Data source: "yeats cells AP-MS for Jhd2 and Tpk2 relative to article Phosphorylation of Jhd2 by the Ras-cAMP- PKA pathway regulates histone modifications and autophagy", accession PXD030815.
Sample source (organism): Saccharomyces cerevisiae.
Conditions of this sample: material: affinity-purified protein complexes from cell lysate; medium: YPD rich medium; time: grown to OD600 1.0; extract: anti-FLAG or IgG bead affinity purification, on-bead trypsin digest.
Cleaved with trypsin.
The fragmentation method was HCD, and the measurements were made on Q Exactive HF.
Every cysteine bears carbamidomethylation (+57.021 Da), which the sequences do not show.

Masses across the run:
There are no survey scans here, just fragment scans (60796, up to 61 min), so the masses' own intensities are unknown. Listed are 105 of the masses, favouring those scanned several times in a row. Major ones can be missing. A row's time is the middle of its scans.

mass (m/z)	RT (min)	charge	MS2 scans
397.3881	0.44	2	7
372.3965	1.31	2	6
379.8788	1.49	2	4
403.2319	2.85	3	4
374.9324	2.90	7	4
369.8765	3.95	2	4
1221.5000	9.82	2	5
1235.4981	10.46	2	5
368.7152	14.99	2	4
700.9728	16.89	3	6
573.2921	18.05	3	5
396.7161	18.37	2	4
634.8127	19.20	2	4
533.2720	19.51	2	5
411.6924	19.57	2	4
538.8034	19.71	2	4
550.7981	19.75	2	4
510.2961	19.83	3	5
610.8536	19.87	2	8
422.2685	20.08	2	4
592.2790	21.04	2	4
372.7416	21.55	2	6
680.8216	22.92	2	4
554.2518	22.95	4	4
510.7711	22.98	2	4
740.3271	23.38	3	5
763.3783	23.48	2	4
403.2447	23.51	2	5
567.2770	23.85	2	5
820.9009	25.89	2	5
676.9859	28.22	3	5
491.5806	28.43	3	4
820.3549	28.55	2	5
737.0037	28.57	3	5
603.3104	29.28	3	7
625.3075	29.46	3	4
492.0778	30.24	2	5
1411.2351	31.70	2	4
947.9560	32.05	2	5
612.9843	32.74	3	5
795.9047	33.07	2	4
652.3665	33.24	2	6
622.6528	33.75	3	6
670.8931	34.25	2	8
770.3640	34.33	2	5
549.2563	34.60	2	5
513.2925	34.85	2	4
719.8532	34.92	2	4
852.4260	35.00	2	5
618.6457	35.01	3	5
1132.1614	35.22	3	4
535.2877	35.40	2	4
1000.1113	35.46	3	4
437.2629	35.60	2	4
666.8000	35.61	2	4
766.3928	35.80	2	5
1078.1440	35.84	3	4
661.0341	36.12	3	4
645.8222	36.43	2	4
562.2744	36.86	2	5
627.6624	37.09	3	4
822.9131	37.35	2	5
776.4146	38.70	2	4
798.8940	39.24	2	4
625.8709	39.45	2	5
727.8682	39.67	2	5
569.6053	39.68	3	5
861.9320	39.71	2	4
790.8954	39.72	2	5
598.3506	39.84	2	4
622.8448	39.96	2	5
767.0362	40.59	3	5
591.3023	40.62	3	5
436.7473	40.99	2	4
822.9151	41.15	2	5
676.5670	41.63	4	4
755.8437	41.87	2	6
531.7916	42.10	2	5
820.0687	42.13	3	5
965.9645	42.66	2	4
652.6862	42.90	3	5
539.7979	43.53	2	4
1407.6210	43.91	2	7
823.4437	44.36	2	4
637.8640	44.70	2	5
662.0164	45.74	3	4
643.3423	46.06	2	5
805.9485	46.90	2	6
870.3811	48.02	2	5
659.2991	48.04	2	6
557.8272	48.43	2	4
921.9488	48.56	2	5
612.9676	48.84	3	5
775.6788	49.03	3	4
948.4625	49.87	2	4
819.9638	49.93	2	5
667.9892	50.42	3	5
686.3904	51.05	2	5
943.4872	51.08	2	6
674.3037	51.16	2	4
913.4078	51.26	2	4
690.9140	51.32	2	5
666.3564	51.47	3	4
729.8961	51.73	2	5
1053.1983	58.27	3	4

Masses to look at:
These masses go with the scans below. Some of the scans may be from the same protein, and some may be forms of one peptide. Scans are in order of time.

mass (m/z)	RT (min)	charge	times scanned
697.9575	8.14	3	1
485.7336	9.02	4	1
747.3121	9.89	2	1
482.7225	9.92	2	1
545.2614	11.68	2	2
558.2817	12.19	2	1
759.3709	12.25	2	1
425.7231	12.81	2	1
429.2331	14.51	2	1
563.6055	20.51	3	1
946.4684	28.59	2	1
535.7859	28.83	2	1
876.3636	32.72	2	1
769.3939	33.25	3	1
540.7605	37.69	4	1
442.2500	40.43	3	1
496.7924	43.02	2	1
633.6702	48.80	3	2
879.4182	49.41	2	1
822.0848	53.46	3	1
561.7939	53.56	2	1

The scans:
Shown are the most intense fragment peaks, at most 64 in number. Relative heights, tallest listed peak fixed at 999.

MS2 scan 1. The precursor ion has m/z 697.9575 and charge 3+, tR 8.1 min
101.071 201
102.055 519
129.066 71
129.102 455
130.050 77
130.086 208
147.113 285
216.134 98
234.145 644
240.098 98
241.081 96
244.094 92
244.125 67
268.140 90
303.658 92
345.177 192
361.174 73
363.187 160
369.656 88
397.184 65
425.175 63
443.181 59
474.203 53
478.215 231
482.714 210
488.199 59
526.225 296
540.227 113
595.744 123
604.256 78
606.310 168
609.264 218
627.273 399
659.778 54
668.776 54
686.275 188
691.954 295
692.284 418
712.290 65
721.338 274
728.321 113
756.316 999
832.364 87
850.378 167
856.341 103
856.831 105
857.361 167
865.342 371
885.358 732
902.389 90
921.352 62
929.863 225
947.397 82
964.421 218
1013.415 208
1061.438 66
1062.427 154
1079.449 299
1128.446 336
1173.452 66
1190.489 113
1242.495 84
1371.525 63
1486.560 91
Ion assignments:
y1 147.11
y2 234.15
y3 363.19
y4 478.22
y5 606.31
y5++ 303.66
y6 721.34
y6++ 361.17
y7 850.38
y8 964.42
y8++ 482.71
y9 1079.45
y9++ 540.23
y10++ 604.26
y11++ 668.78
b2 268.14
b3 397.18
b4 526.23
b5 627.27
b6 756.32
b7 885.36
b7++ 443.18
b8 1013.42
b9 1128.45
b10 1242.50
b11 1371.53
b12 1486.56
b14++ 865.34
b15++ 929.86
y1-H2O 129.10
y1-NH3 130.09
y2-H2O 216.13
y3-H2O 345.18
y7-H2O 832.36
y8-NH3 947.40
y8-NH3++ 474.20
y9-H2O 1061.44
y9-NH3 1062.43
y10-NH3 1190.49
y10-NH3++ 595.74
y11-H2O++ 659.78
b5-H2O 609.26
b6-H2O++ 369.66
b14-H2O++ 856.34
b14-NH3++ 856.83
b15-NH3++ 921.35
a6 728.32
a7 857.36
prec-H2O+++ 691.95
prec-NH3+++ 692.28
internal-QD 244.09
internal-TEEQ 488.20
Q immonium 101.07
E immonium 102.06
Top hit: [Gln->pyro-Glu]-QREETEEQDNEDKDESK
How sure: firm, 99%
Protein: Choline-phosphate cytidylyltransferase (PCT1, P13259)

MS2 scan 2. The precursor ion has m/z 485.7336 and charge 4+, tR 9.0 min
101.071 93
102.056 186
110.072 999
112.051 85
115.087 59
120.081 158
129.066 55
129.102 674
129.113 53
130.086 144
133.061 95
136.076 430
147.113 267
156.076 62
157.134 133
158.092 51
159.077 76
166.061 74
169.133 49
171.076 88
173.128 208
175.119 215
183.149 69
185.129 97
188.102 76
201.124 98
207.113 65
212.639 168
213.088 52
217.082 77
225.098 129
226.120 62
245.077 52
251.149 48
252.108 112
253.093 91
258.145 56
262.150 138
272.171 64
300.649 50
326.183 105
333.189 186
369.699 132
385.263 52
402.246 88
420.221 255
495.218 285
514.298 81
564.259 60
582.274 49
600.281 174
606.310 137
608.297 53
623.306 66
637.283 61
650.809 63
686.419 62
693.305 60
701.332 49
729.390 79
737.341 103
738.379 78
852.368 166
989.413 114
Ion assignments:
y1 175.12
y2 262.15
y3 333.19
y4 420.22
y6 608.30
y7 737.34
y8 852.37
y9 989.41
y9++ 495.22
y11++ 600.28
y12++ 650.81
y1-NH3 158.09
b13-H2O++ 701.33
a2 188.10
E immonium 102.06
H immonium 110.07
R immonium 129.11
Top hit: NTSHSITPIHDESTSASR
How sure: firm, 99%
Protein: Protein SIP5 (SIP5, P40210)

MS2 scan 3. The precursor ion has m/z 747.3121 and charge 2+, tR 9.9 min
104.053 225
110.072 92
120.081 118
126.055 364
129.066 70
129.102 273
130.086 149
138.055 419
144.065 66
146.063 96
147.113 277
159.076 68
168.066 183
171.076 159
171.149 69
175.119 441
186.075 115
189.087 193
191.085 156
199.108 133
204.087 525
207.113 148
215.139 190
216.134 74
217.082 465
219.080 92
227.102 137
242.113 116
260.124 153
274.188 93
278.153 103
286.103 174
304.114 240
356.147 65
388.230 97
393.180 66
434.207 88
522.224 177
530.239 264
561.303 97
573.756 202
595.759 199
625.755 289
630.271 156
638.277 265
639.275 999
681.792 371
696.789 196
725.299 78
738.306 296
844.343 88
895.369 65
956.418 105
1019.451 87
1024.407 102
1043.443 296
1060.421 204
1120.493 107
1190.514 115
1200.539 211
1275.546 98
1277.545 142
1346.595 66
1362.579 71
Ion assignments:
y1 147.11
y8 895.37
y9 1024.41
y11++ 625.76
y1-H2O 129.10
y1-NH3 130.09
y2-H2O 216.13
a2 215.14
prec-NH3++ 738.31
Top hit: ELPEEEENDSSSK with an M+1 precursor
How sure: fair, 70%
Protein: Ubiquitin carboxyl-terminal hydrolase 10 (UBP10, P53874), if the peptide is right

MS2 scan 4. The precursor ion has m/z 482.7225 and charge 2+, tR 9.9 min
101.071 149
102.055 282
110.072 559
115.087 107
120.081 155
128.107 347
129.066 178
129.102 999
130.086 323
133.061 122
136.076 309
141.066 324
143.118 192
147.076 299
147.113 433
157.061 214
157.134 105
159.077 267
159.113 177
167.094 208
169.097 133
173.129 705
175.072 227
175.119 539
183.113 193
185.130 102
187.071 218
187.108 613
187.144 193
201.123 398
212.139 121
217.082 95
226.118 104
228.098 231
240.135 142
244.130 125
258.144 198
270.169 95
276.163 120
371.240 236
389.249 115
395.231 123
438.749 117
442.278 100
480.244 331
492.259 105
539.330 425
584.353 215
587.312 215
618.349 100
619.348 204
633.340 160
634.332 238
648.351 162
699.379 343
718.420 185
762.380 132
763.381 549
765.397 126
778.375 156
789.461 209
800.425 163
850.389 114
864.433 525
Ion assignments:
y1 147.11
y5 634.33
y7 778.38
b2 187.07
y1-H2O 129.10
y1-NH3 130.09
y2-NH3 258.14
a2 159.08
Q immonium 101.07
Top hit: ADGSMDLQK
How sure: good, 90%
Protein: SUMO-conjugating enzyme UBC9 (UBC9, P50623)

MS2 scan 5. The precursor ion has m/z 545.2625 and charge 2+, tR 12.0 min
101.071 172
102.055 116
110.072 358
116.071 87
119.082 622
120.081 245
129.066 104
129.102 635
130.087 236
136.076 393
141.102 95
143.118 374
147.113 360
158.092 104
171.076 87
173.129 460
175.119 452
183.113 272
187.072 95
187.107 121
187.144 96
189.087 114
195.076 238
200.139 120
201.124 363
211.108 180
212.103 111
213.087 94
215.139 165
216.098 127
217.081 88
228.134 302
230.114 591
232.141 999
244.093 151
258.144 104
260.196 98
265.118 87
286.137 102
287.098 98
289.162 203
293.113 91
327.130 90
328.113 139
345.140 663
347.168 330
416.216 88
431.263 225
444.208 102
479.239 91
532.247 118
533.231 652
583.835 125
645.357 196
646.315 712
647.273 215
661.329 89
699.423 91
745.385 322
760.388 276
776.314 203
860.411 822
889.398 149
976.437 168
Ion assignments:
y1 175.12
y2 289.16
y4 532.25
y5 647.27
y6 776.31
y7 889.40
y8 976.44
b2 201.12
y1-NH3 158.09
b2-H2O 183.11
a2 173.13
Q immonium 101.07
E immonium 102.06
Top hit: LSLEDQDNR
How sure: firm, 98%
Protein: Protein SIP5 (SIP5, P40210)

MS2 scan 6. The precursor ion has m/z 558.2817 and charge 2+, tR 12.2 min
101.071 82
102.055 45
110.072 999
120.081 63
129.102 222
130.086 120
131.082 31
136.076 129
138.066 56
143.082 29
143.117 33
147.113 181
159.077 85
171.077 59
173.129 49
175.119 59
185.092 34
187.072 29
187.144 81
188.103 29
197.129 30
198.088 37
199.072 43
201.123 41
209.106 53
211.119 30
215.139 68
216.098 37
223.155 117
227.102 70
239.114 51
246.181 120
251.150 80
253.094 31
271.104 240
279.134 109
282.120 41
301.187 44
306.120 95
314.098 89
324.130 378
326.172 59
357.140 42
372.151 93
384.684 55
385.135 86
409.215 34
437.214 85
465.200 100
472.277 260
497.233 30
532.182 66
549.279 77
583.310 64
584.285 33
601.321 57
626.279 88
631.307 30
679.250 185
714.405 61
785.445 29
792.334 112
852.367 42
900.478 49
Ion assignments:
y1 147.11
y2 246.18
y4 472.28
y5 601.32
y6 714.41
y7 785.45
y8 900.48
b2 216.10
y1-H2O 129.10
y1-NH3 130.09
y5-H2O 583.31
b2-H2O 198.09
b2-NH3 199.07
b3-NH3 314.10
b4-NH3 385.14
b5-H2O 497.23
b6-H2O 626.28
b8-H2O 852.37
a1 101.07
a2 188.10
prec-H2O++ 549.28
internal-PEV 326.17
E immonium 102.06
Top hit: QSDALEPEVK
How sure: firm, 99%
Protein: Shuttling pre-60S factor ECM1 (ECM1, P39715)

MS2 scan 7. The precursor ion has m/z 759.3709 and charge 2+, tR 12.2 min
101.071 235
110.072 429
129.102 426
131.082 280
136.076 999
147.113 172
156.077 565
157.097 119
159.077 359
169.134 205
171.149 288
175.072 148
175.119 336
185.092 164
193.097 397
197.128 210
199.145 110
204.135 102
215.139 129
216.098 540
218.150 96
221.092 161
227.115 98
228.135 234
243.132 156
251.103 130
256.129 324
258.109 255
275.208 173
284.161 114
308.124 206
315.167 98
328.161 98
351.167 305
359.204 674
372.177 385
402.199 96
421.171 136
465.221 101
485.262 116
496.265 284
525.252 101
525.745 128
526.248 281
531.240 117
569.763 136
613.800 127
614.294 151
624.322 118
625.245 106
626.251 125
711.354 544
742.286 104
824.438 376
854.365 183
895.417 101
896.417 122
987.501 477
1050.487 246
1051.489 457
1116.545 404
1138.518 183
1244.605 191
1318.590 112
Ion assignments:
y1 175.12
y3 359.20
y4 496.27
y5 624.32
y6 711.35
y7 824.44
y8 987.50
y9 1116.55
y10 1244.61
b2 175.07
b4 402.20
b5 531.24
y10-H2O++ 613.80
y10-NH3++ 614.29
b3-H2O 256.13
internal-SVQ 315.17
internal-QEY 421.17
Q immonium 101.07
H immonium 110.07
Y immonium 136.08
Top hit: SSVQEYISQHPSR
How sure: firm, 99%
Protein: Eukaryotic translation initiation factor 2A (YGR054W, P53235)

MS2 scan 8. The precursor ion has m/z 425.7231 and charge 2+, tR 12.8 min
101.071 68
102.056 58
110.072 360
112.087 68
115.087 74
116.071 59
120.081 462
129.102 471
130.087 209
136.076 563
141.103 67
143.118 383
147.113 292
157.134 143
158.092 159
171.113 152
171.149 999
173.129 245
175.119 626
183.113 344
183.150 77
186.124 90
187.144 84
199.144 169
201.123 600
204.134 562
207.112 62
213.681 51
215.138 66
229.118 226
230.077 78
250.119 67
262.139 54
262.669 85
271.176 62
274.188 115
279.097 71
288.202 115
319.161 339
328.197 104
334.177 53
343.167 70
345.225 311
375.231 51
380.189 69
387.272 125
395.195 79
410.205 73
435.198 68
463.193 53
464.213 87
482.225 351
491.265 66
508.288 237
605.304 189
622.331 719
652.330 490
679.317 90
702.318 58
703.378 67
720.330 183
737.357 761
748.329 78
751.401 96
Ion assignments:
y1 175.12
y2 288.20
y3 345.23
y4 508.29
y5 622.33
y6 737.36
b2 229.12
y1-NH3 158.09
y2-NH3 271.18
y3-NH3 328.20
y4-NH3 491.27
y5-NH3 605.30
y6-NH3 720.33
a2 201.12
internal-YGL 334.18
R-NH3 immonium 112.09
Y immonium 136.08
Top hit: LDNYGLR
How sure: firm, 99%
Protein: Eukaryotic translation initiation factor 2A (YGR054W, P53235)

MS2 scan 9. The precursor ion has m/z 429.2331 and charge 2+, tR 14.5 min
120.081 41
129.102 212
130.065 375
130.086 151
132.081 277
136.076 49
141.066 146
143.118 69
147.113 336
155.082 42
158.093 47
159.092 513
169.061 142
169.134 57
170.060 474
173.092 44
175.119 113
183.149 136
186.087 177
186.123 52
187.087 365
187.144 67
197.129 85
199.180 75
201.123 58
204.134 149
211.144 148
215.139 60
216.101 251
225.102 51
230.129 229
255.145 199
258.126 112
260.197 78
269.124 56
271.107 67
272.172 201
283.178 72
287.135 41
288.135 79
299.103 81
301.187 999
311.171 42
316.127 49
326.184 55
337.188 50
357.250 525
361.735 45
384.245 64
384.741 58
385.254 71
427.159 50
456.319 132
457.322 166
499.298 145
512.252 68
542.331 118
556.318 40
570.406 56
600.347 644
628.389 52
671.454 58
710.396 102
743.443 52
Ion assignments:
y1 147.11
y2 204.13
y3 301.19
y6 542.33
b2 316.13
y1-H2O 129.10
y1-NH3 130.09
y2-H2O 186.12
y3-H2O 283.18
a2 288.14
W immonium 159.09
Top hit: WEAGIPGK
How sure: good, 90%
Protein: SUMO-conjugating enzyme UBC9 (UBC9, P50623)

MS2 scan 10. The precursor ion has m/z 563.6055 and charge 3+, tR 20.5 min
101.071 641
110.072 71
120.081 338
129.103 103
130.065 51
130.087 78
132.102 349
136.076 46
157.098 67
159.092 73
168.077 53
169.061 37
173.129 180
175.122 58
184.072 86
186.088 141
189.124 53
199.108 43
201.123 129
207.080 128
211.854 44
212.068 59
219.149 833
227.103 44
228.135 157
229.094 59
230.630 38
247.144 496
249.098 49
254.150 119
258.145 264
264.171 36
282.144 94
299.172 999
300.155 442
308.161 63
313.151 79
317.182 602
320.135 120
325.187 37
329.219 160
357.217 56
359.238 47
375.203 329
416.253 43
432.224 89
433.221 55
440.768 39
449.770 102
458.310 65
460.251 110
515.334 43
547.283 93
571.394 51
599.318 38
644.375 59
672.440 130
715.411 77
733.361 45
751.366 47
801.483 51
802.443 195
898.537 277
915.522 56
Ion assignments:
y1 175.12
y4 460.25
y4++ 230.63
y5 547.28
y6 733.36
H immonium 110.07
F immonium 120.08
W immonium 159.09
Top hit: TTGPVHDFTWSPTSR
How sure: tentative, 40%
Protein: Eukaryotic translation initiation factor 2A (YGR054W, P53235), if the peptide is right

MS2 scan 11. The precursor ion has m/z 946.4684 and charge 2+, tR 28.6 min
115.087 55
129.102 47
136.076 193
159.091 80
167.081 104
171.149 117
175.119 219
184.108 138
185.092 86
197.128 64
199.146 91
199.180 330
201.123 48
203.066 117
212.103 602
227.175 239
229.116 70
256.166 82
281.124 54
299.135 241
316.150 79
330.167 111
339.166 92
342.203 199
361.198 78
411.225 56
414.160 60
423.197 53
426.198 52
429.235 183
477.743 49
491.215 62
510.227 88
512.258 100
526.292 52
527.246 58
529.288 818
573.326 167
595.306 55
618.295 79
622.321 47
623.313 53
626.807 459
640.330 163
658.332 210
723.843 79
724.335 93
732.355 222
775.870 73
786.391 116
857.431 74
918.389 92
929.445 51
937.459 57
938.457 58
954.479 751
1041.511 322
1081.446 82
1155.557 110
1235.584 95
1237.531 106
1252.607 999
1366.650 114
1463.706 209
Ion assignments:
y1 175.12
y2 361.20
y4 529.29
y5 658.33
y6 786.39
y7 857.43
y8 954.48
y8++ 477.74
y9 1041.51
y10 1155.56
y11 1252.61
y11++ 626.81
y12 1366.65
y13 1463.71
y13++ 732.36
y14++ 775.87
b2 227.18
b3 342.20
b4 429.24
b5 526.29
b6 640.33
b9 938.46
y4-NH3 512.26
y11-NH3 1235.58
y11-NH3++ 618.30
y13-NH3++ 723.84
b4-H2O 411.23
b6-H2O 622.32
a2 199.18
prec-H2O++ 937.46
internal-SP-H2O 167.08
internal-PN-CO 184.11
internal-SP 185.09
internal-LD-CO 201.12
internal-DS 203.07
internal-PN 212.10
internal-LD 229.12
internal-SPN-H2O 281.12
internal-SPN 299.14
internal-LDS 316.15
internal-DSPN 414.16
internal-PNPN 423.20
internal-PAQE 426.20
internal-PNPNS 510.23
W immonium 159.09
Top hit: LLDSPNPNSPAQEPAWR
How sure: firm, 99%
Protein: SUMO-conjugating enzyme UBC9 (UBC9, P50623)

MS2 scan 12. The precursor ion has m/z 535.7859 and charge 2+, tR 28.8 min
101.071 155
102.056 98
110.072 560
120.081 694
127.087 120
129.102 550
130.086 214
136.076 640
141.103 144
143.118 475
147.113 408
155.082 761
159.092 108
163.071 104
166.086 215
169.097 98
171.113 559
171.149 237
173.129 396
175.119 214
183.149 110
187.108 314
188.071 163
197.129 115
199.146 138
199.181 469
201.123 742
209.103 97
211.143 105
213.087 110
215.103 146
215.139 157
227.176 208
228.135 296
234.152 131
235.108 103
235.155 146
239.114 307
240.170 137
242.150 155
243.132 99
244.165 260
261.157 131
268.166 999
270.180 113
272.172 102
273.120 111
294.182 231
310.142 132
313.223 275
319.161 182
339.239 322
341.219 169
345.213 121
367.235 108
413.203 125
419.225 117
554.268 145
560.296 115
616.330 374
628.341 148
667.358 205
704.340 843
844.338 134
Ion assignments:
y1 147.11
y2 261.16
y4 419.23
y7 704.34
b2 155.08
b3 268.17
b4 367.24
y1-H2O 129.10
y1-NH3 130.09
a2 127.09
a3 240.17
a4 339.24
internal-GLV 270.18
internal-SAN 273.12
Top hit: PGLVPGMSANK
How sure: firm, 99%
Protein: Eukaryotic translation initiation factor 2A (YGR054W, P53235)

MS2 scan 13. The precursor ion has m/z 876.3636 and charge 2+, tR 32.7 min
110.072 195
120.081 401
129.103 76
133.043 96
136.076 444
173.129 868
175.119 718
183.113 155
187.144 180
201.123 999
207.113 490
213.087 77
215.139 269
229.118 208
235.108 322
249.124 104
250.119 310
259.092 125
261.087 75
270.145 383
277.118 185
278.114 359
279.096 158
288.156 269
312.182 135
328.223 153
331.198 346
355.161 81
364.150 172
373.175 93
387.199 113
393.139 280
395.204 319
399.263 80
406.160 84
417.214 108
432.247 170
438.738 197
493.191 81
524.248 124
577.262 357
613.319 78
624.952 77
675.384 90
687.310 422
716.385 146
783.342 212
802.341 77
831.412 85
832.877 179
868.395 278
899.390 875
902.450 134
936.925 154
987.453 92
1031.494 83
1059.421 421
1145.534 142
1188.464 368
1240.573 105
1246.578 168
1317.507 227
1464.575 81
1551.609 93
Ion assignments:
y1 175.12
y3 395.20
y4 524.25
y5 687.31
y6 802.34
y7 899.39
y8 1059.42
y9 1188.46
y10 1317.51
y11 1464.58
y12 1551.61
b2 201.12
b3 288.16
b2-H2O 183.11
b3-H2O 270.15
b4-H2O 417.21
a2 173.13
internal-SF-CO 207.11
internal-PD 213.09
internal-SF 235.11
internal-FE-CO 249.12
internal-EE 259.09
internal-FE 277.12
internal-DY 279.10
internal-SFE 364.15
internal-FEE 406.16
internal-SFEE 493.19
F immonium 120.08
C(cam) immonium 133.04
Y immonium 136.08
Top hit: SLSFEECPDYEGYR
How sure: firm, 99%
Protein: Casein kinase I homolog 1 (YCK1, P23291)

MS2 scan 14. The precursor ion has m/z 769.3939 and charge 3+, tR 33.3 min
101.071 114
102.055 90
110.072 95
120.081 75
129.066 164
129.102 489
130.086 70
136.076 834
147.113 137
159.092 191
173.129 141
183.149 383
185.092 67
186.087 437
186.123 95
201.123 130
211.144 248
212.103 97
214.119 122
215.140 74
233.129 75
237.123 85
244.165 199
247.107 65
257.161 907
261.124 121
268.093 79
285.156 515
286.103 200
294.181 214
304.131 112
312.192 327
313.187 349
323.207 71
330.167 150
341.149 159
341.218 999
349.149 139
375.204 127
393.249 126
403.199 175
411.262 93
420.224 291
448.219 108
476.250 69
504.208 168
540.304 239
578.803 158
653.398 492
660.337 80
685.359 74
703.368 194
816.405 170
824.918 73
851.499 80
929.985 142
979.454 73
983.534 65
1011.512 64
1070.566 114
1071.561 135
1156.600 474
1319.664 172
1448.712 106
Ion assignments:
y1 147.11
y2 244.17
y3 341.22
y6 653.40
y10 1156.60
y10++ 578.80
y11 1319.66
y11++ 660.34
y12 1448.71
y14++ 824.92
y16++ 929.99
y17++ 1011.51
b2 129.07
b3 186.09
b4 285.16
b5 448.22
y1-H2O 129.10
y1-NH3 130.09
y3-H2O 323.21
y14-NH3++ 816.41
a2 101.07
a4 257.16
a5 420.22
internal-TV-CO 173.13
internal-PI-CO 183.15
internal-PS 185.09
internal-TV 201.12
internal-PI 211.14
internal-PN 212.10
internal-GGV 214.12
internal-IT 215.14
internal-YP-CO 233.13
internal-YP 261.12
internal-PIT-H2O 294.18
internal-PIT 312.19
internal-PSK 313.19
internal-TVE 330.17
internal-PNE 341.15
internal-PITV 411.26
internal-YPSK 476.25
internal-EYPN 504.21
internal-PITVE 540.30
internal-PITVEY 703.37
E immonium 102.06
Y immonium 136.08
Top hit: AGGVYPITVEYPNEYPSKPPK
How sure: firm, 99%
Protein: SUMO-conjugating enzyme UBC9 (UBC9, P50623)

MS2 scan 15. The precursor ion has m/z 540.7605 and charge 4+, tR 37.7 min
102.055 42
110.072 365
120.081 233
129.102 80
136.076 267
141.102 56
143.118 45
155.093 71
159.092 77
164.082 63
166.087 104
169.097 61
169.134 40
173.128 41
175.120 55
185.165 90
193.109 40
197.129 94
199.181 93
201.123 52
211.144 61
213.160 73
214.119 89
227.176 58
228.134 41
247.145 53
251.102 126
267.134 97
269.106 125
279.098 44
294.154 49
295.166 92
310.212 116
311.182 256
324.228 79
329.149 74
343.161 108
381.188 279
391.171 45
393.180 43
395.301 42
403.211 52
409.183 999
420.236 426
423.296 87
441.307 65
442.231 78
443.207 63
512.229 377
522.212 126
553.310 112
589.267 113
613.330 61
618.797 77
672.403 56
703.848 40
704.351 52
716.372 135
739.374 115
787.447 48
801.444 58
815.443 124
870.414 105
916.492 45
Ion assignments:
y1 175.12
y9++ 589.27
y9+++ 393.18
b5 553.31
b7 739.37
b8 870.41
E immonium 102.06
H immonium 110.07
F immonium 120.08
Y immonium 136.08
Top hit: ADLRPADMIPAEEYHFER
How sure: good, 90%
Protein: Down-regulator of invasive growth 1 (DIG1, Q03063)

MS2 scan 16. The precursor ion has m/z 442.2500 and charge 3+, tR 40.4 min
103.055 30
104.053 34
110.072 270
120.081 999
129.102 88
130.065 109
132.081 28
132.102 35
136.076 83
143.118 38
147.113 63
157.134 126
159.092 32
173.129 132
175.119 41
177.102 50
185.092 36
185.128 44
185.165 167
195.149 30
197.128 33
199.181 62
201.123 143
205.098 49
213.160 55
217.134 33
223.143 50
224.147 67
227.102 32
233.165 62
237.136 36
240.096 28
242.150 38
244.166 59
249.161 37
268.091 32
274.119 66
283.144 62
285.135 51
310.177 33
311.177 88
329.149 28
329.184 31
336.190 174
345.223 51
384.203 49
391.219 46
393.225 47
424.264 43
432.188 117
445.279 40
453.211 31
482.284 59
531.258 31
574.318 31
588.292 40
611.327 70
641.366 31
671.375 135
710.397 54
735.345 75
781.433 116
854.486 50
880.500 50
Ion assignments:
y1 175.12
y3 345.22
y4 482.28
y5 611.33
y6 710.40
y7 781.43
y7++ 391.22
y8 880.50
y11+++ 393.23
a2 217.13
H immonium 110.07
F immonium 120.08
Top hit: FPSLVAVEHLGR
How sure: good, 95%
Protein: Inactive metallocarboxypeptidase ECM14 (ECM14, P38836)

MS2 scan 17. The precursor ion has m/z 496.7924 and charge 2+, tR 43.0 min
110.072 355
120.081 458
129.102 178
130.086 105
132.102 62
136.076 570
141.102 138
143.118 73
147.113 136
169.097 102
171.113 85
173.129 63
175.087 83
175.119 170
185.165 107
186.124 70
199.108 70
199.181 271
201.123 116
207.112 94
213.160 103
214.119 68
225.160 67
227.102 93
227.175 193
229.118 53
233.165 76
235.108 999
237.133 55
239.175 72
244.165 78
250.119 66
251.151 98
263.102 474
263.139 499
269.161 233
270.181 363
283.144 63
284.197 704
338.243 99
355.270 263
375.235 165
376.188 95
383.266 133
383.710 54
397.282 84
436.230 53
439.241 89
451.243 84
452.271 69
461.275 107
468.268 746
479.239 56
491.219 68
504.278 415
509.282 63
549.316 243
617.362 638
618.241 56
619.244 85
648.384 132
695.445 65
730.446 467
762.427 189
Ion assignments:
y1 132.10
y2 269.16
y6 695.45
y8++ 461.28
b2 169.10
y2-H2O 251.15
y8-H2O++ 452.27
a2 141.10
H immonium 110.07
Top hit: APETLLVHL
How sure: fair, 65%
Protein: Ubiquitin carboxyl-terminal hydrolase 10 (UBP10, P53874), if the peptide is right

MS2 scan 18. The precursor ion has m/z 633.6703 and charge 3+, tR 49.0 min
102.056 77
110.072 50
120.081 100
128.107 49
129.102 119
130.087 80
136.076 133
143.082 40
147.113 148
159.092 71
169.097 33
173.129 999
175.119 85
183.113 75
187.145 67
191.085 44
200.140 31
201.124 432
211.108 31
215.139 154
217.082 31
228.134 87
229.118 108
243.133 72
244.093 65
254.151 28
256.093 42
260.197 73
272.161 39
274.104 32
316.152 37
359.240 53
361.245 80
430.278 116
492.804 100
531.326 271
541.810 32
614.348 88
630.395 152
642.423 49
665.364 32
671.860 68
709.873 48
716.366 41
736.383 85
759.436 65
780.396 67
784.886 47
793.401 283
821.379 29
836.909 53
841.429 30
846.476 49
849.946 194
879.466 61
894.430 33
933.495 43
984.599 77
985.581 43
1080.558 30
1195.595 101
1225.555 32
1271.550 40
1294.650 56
Ion assignments:
y1 147.11
y2 260.20
y3 361.25
y6 642.42
y8 984.60
y8++ 492.80
y10++ 614.35
y11++ 671.86
y12++ 736.38
y13++ 793.40
y14++ 849.95
b2 201.12
y1-H2O 129.10
y1-NH3 130.09
y9-NH3++ 541.81
y13-NH3++ 784.89
y14-NH3++ 841.43
b2-H2O 183.11
a2 173.13
internal-PA 169.10
internal-IT-CO 187.15
internal-LN-CO 200.14
internal-IT 215.14
internal-LN 228.13
internal-NE 244.09
E immonium 102.06
W immonium 159.09
Top hit: SILNEDQDWRPAITLK
How sure: firm, 99%
Protein: SUMO-conjugating enzyme UBC9 (UBC9, P50623)

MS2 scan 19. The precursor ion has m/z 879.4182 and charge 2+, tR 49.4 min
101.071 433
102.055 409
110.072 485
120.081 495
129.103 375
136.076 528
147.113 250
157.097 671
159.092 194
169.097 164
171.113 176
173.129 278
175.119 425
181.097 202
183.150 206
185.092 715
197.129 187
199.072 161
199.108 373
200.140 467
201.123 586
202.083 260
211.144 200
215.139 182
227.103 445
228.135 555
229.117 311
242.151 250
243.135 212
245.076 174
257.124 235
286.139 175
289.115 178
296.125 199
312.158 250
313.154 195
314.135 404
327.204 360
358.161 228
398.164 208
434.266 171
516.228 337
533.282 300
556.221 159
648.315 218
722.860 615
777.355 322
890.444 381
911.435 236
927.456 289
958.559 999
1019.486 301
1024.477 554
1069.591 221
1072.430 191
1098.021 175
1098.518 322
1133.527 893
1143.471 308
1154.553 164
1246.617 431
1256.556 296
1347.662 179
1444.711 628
Ion assignments:
y1 175.12
y4 533.28
y5 648.32
y6 777.36
y7 890.44
y8 1019.49
y9 1133.53
y10 1246.62
y11 1347.66
y12 1444.71
y12++ 722.86
b2 185.09
b3 314.14
b3-H2O 296.13
a2 157.10
a3 286.14
internal-LED 358.16
Q immonium 101.07
E immonium 102.06
Top hit: SPEPTINELEDQMVR
How sure: firm, 99%
Protein: Protein SIP5 (SIP5, P40210)

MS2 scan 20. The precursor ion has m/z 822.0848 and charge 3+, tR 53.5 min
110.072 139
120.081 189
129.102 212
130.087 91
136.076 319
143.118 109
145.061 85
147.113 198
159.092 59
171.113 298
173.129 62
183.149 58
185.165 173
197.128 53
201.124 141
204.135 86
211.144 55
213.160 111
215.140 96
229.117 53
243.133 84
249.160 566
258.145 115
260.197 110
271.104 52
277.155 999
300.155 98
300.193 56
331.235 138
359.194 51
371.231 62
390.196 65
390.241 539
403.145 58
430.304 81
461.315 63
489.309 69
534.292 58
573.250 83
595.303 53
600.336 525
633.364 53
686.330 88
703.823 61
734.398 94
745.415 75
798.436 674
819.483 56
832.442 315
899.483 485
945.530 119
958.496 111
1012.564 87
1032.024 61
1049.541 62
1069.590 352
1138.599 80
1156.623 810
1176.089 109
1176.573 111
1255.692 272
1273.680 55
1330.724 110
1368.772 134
Ion assignments:
y1 147.11
y2 260.20
y3 331.24
y4 430.30
y7 745.42
y8 832.44
y9 945.53
y13 1330.72
y14++ 734.40
y18++ 958.50
y19++ 1032.02
y23++ 1176.09
b2 171.11
b3 258.15
b14++ 703.82
y1-H2O 129.10
y1-NH3 130.09
y12-H2O 1255.69
a2 143.12
internal-EVA 300.16
internal-LISG 371.23
internal-SGEE 403.15
H immonium 110.07
F immonium 120.08
Y immonium 136.08
Top hit: IGSGSFGDIYHGTNLISGEEVAIK
How sure: firm, 99%
Protein: Casein kinase I homolog HRR25 (HRR25, P29295)

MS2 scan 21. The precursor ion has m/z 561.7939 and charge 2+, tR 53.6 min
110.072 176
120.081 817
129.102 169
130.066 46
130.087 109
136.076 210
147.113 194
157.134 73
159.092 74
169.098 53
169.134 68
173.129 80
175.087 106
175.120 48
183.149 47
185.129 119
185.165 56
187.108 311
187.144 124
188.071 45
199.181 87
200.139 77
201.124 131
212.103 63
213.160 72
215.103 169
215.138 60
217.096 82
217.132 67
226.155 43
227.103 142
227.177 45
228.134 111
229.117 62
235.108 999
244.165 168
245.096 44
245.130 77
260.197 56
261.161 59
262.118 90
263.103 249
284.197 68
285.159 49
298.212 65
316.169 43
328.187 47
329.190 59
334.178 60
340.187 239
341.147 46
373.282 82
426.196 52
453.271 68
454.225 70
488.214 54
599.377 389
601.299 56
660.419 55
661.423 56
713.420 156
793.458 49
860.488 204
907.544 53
Ion assignments:
y1 147.11
y2 260.20
y3 373.28
y5 599.38
y6 713.42
y7 860.49
b2 263.10
y1-H2O 129.10
y1-NH3 130.09
b2-H2O 245.10
a2 235.11
internal-LI-CO 199.18
internal-NP 212.10
internal-PE 227.10
internal-LI 227.18
internal-FN 262.12
internal-PEL 340.19
internal-NPE 341.15
internal-PELI 453.27
internal-FNPE 488.21
F immonium 120.08
Top hit: DFFNPELIK
How sure: firm, 99%
Protein: Ubiquitin carboxyl-terminal hydrolase 10 (UBP10, P53874)

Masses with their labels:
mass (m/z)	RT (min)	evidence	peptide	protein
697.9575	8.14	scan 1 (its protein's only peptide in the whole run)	[Gln->pyro-Glu]-QREETEEQDNEDKDESK	PCT1 (rests on one peptide)
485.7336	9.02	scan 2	NTSHSITPIHDESTSASR	SIP5
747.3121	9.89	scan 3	ELPEEEENDSSSK with an M+1 precursor (uncertain)	UBP10, if the peptide is right
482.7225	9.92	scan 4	ADGSMDLQK	UBC9
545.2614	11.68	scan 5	LSLEDQDNR	SIP5
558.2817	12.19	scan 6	QSDALEPEVK	ECM1
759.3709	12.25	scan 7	SSVQEYISQHPSR	YGR054W
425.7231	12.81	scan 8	LDNYGLR	YGR054W
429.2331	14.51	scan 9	WEAGIPGK	UBC9
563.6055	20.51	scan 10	TTGPVHDFTWSPTSR (only a guess)	YGR054W, if the peptide is right
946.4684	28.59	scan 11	LLDSPNPNSPAQEPAWR	UBC9
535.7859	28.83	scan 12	PGLVPGMSANK	YGR054W
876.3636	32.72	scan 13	SLSFEECPDYEGYR	YCK1
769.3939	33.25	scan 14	AGGVYPITVEYPNEYPSKPPK	UBC9
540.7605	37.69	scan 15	ADLRPADMIPAEEYHFER	DIG1
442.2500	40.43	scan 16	FPSLVAVEHLGR	ECM14
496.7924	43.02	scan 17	APETLLVHL (uncertain)	UBP10, if the peptide is right
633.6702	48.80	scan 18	SILNEDQDWRPAITLK	UBC9
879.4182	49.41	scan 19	SPEPTINELEDQMVR	SIP5
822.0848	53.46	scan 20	IGSGSFGDIYHGTNLISGEEVAIK	HRR25
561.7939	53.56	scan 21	DFFNPELIK	UBP10

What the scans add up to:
- Scans 2, 5 and 19: 3 peptides of Protein SIP5 (SIP5, P40210). These scans cover residues 432-464 and 469-477 of its 489 residues.
- Scans 4, 9, 11, 14 and 18: 5 peptides of SUMO-conjugating enzyme UBC9 (UBC9, P50623). These scans cover residues 32-48, 54-74, 95-110 and 119-135 of its 157 residues.
- Scans 7, 8 and 12: 3 peptides of Eukaryotic translation initiation factor 2A (YGR054W, P53235). These scans cover residues 141-147, 479-491 and 535-545 of its 642 residues. Scan 10 may belong here too.